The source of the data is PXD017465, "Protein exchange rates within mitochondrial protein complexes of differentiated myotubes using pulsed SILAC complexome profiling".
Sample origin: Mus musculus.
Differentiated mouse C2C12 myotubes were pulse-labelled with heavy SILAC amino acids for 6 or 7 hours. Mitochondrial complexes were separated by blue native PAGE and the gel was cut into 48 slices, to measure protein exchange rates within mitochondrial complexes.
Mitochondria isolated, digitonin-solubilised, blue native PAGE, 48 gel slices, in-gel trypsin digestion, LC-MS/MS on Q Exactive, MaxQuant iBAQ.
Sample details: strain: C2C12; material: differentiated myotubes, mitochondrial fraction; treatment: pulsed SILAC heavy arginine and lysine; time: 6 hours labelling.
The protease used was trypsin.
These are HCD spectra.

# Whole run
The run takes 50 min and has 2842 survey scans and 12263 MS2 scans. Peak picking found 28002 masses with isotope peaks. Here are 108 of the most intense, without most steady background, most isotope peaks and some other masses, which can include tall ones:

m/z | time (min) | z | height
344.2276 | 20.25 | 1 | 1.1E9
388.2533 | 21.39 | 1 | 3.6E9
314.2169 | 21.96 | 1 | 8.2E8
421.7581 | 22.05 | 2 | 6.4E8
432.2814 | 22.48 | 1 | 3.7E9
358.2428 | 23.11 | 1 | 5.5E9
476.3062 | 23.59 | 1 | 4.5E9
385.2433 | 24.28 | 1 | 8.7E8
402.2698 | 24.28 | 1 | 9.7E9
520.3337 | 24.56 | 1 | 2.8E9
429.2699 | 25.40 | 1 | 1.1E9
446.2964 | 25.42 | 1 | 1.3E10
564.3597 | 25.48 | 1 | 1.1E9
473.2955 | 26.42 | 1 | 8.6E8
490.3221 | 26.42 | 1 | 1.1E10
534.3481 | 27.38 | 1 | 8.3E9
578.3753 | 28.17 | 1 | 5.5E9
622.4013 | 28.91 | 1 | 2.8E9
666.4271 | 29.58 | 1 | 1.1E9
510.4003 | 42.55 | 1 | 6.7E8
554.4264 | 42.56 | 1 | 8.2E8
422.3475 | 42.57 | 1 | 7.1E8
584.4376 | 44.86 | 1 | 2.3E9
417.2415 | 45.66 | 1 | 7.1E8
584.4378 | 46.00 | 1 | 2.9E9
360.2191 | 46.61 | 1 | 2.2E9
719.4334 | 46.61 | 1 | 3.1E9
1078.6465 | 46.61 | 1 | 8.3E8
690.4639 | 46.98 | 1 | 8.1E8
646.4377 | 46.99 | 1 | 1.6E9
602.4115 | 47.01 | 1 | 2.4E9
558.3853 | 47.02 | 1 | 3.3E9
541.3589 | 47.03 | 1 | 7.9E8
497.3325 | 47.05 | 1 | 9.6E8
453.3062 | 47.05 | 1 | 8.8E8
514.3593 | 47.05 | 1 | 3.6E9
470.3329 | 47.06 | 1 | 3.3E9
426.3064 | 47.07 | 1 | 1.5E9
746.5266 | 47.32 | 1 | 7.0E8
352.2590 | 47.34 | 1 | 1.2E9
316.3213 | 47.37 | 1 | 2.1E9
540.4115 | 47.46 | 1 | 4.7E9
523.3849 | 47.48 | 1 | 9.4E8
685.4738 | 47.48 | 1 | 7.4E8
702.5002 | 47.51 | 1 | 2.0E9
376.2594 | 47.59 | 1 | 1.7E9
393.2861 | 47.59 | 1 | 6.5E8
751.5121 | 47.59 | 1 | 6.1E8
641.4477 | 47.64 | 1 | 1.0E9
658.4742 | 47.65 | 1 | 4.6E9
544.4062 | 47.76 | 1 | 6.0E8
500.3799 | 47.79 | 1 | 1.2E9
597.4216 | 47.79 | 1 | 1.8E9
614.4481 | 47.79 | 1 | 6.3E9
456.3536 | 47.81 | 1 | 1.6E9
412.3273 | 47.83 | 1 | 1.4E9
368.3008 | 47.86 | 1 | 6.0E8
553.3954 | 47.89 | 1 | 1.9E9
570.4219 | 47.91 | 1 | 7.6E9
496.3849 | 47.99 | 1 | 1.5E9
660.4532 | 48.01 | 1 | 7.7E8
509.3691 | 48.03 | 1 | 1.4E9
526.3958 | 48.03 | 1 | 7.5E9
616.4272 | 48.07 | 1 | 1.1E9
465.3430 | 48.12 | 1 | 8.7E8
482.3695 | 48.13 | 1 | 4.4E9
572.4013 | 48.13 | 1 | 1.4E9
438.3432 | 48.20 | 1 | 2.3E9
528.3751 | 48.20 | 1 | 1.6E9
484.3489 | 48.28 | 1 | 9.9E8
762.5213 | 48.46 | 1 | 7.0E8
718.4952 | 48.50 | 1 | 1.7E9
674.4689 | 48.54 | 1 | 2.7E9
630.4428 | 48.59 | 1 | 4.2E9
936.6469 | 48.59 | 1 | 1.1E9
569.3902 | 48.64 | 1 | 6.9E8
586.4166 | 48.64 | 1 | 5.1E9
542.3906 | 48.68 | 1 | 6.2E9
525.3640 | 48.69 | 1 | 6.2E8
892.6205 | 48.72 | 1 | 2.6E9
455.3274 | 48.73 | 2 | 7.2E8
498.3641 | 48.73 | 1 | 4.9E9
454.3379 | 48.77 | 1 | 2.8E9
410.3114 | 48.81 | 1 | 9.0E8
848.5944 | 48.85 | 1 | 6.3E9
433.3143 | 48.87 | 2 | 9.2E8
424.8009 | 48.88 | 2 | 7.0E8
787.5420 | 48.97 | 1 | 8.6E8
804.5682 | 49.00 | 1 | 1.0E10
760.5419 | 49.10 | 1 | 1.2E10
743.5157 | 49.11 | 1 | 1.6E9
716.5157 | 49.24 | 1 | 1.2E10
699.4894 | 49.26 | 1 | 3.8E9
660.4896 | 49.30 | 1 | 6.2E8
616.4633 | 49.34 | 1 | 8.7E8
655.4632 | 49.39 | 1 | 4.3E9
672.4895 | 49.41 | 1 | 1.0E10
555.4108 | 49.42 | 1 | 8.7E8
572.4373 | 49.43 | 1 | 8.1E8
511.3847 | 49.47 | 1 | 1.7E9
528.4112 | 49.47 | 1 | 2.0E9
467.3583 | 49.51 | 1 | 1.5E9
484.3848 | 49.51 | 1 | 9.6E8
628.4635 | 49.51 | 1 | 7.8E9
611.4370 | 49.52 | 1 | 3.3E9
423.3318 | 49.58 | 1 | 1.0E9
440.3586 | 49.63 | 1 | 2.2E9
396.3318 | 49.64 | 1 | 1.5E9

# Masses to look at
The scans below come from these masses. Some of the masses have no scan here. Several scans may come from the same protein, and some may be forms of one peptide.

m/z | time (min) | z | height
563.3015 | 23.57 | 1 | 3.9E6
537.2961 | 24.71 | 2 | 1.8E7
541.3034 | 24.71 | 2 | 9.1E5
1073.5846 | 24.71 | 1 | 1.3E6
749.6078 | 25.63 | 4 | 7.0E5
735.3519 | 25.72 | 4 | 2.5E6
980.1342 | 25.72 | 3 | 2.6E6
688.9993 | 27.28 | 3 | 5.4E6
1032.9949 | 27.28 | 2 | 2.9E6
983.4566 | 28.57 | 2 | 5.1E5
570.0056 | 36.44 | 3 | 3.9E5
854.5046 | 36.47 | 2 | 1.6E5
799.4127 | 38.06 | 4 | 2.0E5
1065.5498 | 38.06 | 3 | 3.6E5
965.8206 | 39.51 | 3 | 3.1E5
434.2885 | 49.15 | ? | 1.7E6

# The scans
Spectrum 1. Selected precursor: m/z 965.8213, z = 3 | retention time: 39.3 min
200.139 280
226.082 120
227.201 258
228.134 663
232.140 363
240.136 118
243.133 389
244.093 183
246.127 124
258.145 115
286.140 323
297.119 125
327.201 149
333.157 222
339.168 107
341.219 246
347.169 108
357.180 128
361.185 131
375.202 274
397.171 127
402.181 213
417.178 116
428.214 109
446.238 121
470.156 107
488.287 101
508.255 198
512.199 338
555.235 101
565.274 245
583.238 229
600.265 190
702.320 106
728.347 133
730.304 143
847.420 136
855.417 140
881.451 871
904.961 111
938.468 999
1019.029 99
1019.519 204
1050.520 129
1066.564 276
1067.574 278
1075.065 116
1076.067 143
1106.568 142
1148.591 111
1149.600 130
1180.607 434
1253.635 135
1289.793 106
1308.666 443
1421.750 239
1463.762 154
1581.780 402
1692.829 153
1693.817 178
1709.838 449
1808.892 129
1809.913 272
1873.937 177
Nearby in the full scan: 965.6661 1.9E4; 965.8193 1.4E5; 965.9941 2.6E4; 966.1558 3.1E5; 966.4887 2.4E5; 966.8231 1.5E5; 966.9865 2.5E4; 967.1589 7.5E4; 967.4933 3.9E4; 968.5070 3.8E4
Peak annotations:
347.169: y2+
565.274: y4+
728.347: y5+
938.468: y7+
1066.564: y8+
1180.607: y9+
1308.666: y10+
1421.750: y11+
1581.780: y12+
1709.838: y13+
855.417: y13++
1808.892: y14+
904.961: y14++
1075.065: y17++
1148.591: y18++
286.140: b3+
600.265: b6+
1692.829: y13-NH3+
397.171: b4-H2O+
512.199: b5-NH3+
583.238: b6-NH3+
730.304: b7-NH3+
1019.029: b18-H2O++
1019.519: b18-NH3++
258.145: a3+
200.139: LN-CO internal
226.082: EN-H2O internal
228.134: LN internal
243.133: LE internal
244.093: EN internal
327.201: NLV internal
333.157: NAF internal
341.219: LNL internal
375.202: FLN internal
402.181: QC(cam)I internal
428.214: LENA internal
446.238: NAFL internal
488.287: FLNL internal
1067.574: y8+ isotope
Proposed sequence: GDLENAFLNLVQC(cam)IQNKPLYFAD(cam)R (35%)
From: Annexin A2 (Anxa2, P07356), if the peptide is right

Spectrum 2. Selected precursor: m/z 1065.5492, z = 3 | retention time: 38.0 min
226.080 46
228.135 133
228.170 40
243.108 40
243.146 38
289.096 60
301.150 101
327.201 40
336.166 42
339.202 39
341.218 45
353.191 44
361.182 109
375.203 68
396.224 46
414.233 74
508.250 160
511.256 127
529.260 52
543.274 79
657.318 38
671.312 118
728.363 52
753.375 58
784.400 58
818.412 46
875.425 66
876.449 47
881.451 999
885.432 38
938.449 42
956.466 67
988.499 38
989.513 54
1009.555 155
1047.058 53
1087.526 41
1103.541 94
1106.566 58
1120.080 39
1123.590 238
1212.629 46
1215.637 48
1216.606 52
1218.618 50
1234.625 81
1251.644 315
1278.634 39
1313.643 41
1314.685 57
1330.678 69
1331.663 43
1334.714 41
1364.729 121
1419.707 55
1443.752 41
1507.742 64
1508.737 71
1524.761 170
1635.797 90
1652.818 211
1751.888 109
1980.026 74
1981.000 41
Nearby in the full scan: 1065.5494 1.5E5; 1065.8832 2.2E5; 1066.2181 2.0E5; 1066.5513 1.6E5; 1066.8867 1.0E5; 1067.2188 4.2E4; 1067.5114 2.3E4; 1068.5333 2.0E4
Peak annotations:
361.182: y3+
508.250: y4+
671.312: y5+
336.166: y5++
784.400: y6+
881.451: y7+
1009.555: y8+
1123.590: y9+
1251.644: y10+
1364.729: y11+
1524.761: y12+
1652.818: y13+
1751.888: y14+
876.449: y14++
1120.080: y18++
1212.629: y20++
1419.707: y24++
989.513: y25+++
414.233: b4+
529.260: b5+
885.432: b8+
956.466: b9+
1103.541: b10+
1216.606: b11+
1330.678: b12+
1443.752: b13+
1106.566: y9-NH3+
1234.625: y10-NH3+
1507.742: y12-NH3+
1635.797: y13-NH3+
818.412: y13-NH3++
339.202: b3-H2O+
396.224: b4-H2O+
511.256: b5-H2O+
753.375: b7-H2O+
938.449: b9-H2O+
543.274: b10-H2O++
1313.643: b12-NH3+
657.318: b12-NH3++
228.135: LN internal
228.170: VK internal
243.108: QN internal
243.146: NK internal
289.096: QC(cam) internal
301.150: KGD internal
327.201: NLV internal
341.218: LNL internal
375.203: FLN internal
1508.737: y12-NH3+ isotope
Proposed sequence: EVKGDLENAFLNLVQC(cam)IQNKPLYFADR (99%)
From: Annexin A2 (Anxa2, P07356)

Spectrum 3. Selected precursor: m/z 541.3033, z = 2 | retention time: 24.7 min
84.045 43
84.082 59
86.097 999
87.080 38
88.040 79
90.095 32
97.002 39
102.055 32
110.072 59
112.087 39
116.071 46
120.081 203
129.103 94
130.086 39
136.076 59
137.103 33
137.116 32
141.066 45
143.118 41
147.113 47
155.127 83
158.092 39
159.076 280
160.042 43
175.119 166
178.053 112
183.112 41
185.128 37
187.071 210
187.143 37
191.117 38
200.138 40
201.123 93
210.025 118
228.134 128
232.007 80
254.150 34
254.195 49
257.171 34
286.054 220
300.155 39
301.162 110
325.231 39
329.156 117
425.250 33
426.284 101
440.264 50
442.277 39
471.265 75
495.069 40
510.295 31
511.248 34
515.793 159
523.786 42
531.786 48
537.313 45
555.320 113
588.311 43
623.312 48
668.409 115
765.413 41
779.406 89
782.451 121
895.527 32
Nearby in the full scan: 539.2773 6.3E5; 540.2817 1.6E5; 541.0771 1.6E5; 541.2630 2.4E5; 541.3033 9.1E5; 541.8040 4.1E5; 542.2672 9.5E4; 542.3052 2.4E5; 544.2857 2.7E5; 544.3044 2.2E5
Peak annotations:
155.127: y1+
254.195: y2+
325.231: y3+
426.284: y4+
555.320: y5+
668.409: y6+
782.451: y7+
895.527: y8+
187.071: b2+
300.155: b3+
137.116: y1-H2O+
537.313: y5-H2O+
765.413: y7-NH3+
88.040: a1+
159.076: a2+
185.128: AL internal
200.138: LN-CO internal
228.134: LN internal
84.045: E-H2O immonium
86.097: L/I immonium
102.055: E immonium
Proposed sequence: DALNIETAVK(+8) (99%)
From: Annexin A2 (Anxa2, P07356)

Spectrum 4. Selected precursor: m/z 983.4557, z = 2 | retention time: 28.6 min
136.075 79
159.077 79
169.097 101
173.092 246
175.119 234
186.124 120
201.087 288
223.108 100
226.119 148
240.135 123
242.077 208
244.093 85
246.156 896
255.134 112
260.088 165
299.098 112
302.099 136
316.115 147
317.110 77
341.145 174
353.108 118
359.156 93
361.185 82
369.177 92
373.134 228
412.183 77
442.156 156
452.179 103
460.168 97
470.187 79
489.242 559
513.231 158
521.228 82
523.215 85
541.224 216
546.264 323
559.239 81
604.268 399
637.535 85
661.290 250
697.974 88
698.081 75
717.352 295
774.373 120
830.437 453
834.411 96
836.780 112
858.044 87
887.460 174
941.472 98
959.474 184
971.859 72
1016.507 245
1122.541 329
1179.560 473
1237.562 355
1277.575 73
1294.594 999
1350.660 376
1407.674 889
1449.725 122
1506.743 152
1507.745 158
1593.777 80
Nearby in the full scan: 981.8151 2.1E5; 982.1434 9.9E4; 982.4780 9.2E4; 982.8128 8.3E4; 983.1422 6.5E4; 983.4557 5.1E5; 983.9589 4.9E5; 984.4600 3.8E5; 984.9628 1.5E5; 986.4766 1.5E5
Peak annotations:
175.119: y1+
246.156: y2+
361.185: y3+
489.242: y4+
604.268: y5+
717.352: y6+
830.437: y7+
959.474: y8+
1122.541: y9+
1294.594: y10+
1407.674: y11+
1506.743: y12+
1593.777: y13+
201.087: b2+
316.115: b3+
373.134: b4+
460.168: b5+
559.239: b6+
941.472: y8-H2O+
1277.575: y10-NH3+
442.156: b5-H2O+
541.224: b6-H2O+
173.092: a2+
242.077: DGS-H2O internal
244.093: DQ internal
260.088: DGS internal
302.099: EDG internal
359.156: DGSV internal
136.075: Y immonium
1507.745: y12+ isotope
Proposed sequence: AEDGSVID(cam)YELIDQDAR (50%) or AEDGSVIDYE(cam)LIDQDAR (15%) or AEDGSVIDYELID(cam)QDAR (5%)
From: Annexin A2 (Anxa2, P07356), if the peptide is right

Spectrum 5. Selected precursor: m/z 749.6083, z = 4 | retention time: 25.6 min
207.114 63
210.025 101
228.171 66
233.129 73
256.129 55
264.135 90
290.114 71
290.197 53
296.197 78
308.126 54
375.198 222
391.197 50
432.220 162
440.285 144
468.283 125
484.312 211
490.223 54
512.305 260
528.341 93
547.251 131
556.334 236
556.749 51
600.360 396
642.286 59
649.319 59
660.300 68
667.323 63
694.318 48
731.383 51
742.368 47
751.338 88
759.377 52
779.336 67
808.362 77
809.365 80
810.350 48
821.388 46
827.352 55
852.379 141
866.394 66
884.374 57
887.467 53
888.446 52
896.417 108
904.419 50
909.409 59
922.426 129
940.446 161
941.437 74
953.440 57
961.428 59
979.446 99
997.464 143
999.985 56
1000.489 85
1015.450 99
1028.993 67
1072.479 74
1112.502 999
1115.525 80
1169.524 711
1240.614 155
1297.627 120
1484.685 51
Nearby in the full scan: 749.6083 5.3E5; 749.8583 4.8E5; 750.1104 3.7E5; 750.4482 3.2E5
Peak annotations: none
Proposed sequence: no peptide assigned

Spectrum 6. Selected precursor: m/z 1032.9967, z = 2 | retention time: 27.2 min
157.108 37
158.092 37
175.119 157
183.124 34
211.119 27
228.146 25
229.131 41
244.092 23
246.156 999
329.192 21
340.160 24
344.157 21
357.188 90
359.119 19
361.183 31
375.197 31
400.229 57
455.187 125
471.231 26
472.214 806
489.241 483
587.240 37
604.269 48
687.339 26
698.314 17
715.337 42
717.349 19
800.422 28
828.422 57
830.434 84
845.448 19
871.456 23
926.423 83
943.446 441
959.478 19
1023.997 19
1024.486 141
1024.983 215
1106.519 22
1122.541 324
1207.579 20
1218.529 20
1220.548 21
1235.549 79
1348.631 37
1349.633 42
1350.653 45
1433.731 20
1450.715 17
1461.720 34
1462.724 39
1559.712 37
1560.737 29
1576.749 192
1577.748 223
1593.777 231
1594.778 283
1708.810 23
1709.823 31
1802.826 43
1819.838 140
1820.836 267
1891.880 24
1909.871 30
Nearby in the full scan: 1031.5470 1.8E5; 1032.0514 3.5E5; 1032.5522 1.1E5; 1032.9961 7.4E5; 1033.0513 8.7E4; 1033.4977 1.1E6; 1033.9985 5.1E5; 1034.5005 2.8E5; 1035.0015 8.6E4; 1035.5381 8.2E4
Peak annotations:
175.119: y1+
246.156: y2+
361.183: y3+
489.241: y4+
604.269: y5+
717.349: y6+
830.434: y7+
959.478: y8+
1122.541: y9+
1350.653: y11+
1593.777: y14+
1708.810: y15+
228.146: b2+
357.188: b3+
472.214: b4+
715.337: b7+
828.422: b8+
943.446: b9+
1106.519: b10+
1235.549: b11+
1348.631: b12+
1461.720: b13+
1576.749: b14+
1819.838: b16+
157.108: y1-H2O+
158.092: y1-NH3+
229.131: y2-NH3+
344.157: y3-NH3+
471.231: y4-H2O+
587.240: y5-NH3+
1220.548: y10-NH3+
211.119: b2-NH3+
340.160: b3-NH3+
455.187: b4-NH3+
698.314: b7-NH3+
926.423: b9-NH3+
1218.529: b11-NH3+
1559.712: b14-NH3+
329.192: a3+
687.339: a7+
800.422: a8+
1433.731: a13+
1023.997: p-H2O++
1024.486: p-NH3++
244.092: DQ internal
359.119: DQD internal
1024.983: p-NH3++ isotope
1349.633: b12+ isotope
1462.724: b13+ isotope
1577.748: b14+ isotope
1594.778: y14+ isotope
1709.823: y15+ isotope
1820.836: b16+ isotope
Proposed sequence: RAEDGSVIDYELIDQDAR (99%)
From: Annexin A2 (Anxa2, P07356)

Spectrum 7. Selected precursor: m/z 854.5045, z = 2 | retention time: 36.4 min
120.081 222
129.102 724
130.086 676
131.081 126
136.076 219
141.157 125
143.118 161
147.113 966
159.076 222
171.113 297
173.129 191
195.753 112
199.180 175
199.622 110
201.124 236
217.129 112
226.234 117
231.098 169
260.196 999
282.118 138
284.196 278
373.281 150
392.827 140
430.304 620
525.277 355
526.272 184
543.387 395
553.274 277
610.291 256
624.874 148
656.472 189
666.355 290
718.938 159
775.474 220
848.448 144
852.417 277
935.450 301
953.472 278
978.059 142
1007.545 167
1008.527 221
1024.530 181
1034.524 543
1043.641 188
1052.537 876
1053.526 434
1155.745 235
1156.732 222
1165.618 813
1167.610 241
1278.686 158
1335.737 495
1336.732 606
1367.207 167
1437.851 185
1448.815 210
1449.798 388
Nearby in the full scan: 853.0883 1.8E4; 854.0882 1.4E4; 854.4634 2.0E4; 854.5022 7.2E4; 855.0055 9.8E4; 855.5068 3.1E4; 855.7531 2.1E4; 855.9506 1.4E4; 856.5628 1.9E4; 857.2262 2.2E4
Peak annotations:
147.113: y1+
260.196: y2+
373.281: y3+
430.304: y4+
543.387: y5+
656.472: y6+
1155.745: y10+
718.938: y13++
775.474: y14++
159.076: b2+
553.274: b6+
666.355: b7+
852.417: b8+
953.472: b9+
1052.537: b10+
1165.618: b11+
1278.686: b12+
1335.737: b13+
1448.815: b14+
129.102: y1-H2O+
130.086: y1-NH3+
935.450: b9-H2O+
1034.524: b10-H2O+
131.081: a2+
525.277: a6+
143.118: LG-CO internal
171.113: LG internal
173.129: LS-CO internal
201.124: LS internal
282.118: SGH internal
284.196: ILG internal
1336.732: b13+ isotope
Proposed sequence: SALSGHLE(cam)TVILGLLK (90%)
From: Annexin A2 (Anxa2, P07356)

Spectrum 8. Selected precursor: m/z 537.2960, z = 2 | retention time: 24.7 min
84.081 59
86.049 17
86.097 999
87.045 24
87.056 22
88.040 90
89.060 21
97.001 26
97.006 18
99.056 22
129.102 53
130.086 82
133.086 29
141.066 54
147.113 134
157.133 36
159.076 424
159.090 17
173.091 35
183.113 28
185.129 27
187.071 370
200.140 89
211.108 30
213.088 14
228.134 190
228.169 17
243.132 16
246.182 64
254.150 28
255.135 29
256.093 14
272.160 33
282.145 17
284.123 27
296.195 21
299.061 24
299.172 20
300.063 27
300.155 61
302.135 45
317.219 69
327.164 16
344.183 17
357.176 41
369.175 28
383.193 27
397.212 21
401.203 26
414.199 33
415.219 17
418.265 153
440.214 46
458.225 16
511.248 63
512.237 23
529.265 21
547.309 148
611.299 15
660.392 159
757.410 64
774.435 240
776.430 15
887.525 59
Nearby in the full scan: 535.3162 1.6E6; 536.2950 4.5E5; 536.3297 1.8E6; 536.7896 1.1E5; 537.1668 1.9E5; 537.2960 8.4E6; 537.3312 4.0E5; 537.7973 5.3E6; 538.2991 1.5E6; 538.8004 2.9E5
Compared with scan 3, this peptide measures about 8.01 Da lighter. Shared peaks include scan 3's b2+ and b3+. Moved by the same mass: that scan's y1+ to 147.113, y2+ to 246.182, y3+ to 317.219, y4+ to 418.265, y5+ to 547.309.
Peak annotations:
147.113: y1+
246.182: y2+
317.219: y3+
418.265: y4+
547.309: y5+
660.392: y6+
774.435: y7+
887.525: y8+
187.071: b2+
300.155: b3+
414.199: b4+
129.102: y1-H2O+
130.086: y1-NH3+
228.169: y2-H2O+
757.410: y7-NH3+
282.145: b3-H2O+
88.040: a1+
159.076: a2+
272.160: a3+
157.133: AL-CO internal
173.091: TA internal
185.129: AL internal
200.140: LN-CO internal
228.134: LN internal
243.132: IE internal
284.123: ETA-H2O internal
299.172: ALN internal
302.135: ETA internal
344.183: IET internal
357.176: NIE internal
401.203: ETAV internal
415.219: IETA internal
458.225: NIET internal
84.081: K-NH3 immonium
86.097: L/I immonium
87.056: N immonium
Proposed sequence: DALNIETAVK (99%)
From: Annexin A2 (Anxa2, P07356)

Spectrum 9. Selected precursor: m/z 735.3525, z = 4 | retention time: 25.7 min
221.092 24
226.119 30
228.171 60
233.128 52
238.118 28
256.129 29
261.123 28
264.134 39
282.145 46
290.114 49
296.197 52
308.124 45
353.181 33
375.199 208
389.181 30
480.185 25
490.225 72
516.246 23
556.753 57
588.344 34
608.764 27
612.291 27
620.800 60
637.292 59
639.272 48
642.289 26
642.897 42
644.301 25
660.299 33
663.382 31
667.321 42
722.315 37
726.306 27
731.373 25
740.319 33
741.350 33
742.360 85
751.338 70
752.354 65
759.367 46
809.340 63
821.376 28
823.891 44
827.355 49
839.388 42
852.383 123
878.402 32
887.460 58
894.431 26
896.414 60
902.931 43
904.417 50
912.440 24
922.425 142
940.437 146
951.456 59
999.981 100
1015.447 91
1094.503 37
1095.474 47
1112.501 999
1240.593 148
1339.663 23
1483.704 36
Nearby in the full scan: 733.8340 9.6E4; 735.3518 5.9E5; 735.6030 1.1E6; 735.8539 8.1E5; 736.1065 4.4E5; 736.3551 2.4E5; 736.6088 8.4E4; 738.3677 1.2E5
Peak annotations:
375.199: y3+
490.225: y4+
637.292: y5+
751.338: y6+
852.383: y7+
1015.447: y8+
1112.501: y9+
556.753: y9++
1240.593: y10+
620.800: y10++
1339.663: y11+
1483.704: y13+
742.360: y13++
823.891: y14++
902.931: y16++
951.456: y17++
999.981: y18++
752.354: b7+
839.388: b8+
940.437: b9+
1095.474: y9-NH3+
612.291: y10-NH3++
296.197: b3-H2O+
821.376: b8-H2O+
922.425: b9-H2O+
912.440: a9+
221.092: YG internal
228.171: VK internal
233.128: PY-CO internal
238.118: PSA-H2O internal
256.129: PSA internal
261.123: PY internal
264.134: PPS-H2O internal
282.145: PPS internal
290.114: YGS-H2O internal
308.124: YGS internal
353.181: PPSA internal
516.246: PPSAY internal
Proposed sequence: LSLEGDHSTPPSAYGSVKPYTNFDAER (99%)
From: Annexin A2 (Anxa2, P07356)

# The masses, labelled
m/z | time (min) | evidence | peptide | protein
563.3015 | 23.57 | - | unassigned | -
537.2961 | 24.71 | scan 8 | DALNIETAVK | Anxa2
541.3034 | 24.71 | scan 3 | DALNIETAVK(+8) | Anxa2
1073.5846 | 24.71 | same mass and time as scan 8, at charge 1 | DALNIETAVK | Anxa2
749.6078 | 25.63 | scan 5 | unassigned | -
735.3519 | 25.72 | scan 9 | LSLEGDHSTPPSAYGSVKPYTNFDAER | Anxa2
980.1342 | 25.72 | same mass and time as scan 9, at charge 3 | LSLEGDHSTPPSAYGSVKPYTNFDAER | Anxa2
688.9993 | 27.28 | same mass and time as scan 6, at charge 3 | RAEDGSVIDYELIDQDAR | Anxa2
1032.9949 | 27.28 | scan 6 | RAEDGSVIDYELIDQDAR | Anxa2
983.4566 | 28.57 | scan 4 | AEDGSVID(cam)YELIDQDAR (uncertain) | Anxa2, if the peptide is right
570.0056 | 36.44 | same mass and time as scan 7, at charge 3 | SALSGHLE(cam)TVILGLLK | Anxa2
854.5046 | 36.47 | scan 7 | SALSGHLE(cam)TVILGLLK | Anxa2
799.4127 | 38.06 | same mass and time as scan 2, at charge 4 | EVKGDLENAFLNLVQC(cam)IQNKPLYFADR | Anxa2
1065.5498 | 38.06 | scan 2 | EVKGDLENAFLNLVQC(cam)IQNKPLYFADR | Anxa2
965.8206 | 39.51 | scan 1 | GDLENAFLNLVQC(cam)IQNKPLYFAD(cam)R (only a guess) | Anxa2, if the peptide is right
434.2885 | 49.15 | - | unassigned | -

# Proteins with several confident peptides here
- Scans 2, 3, 6, 7, 8 and 9: 5 peptides of Annexin A2 (Anxa2, P07356). These scans cover residues 11-47, 89-104, 179-196 and 247-273 of its 339 residues. Scans 1 and 4 may belong here too.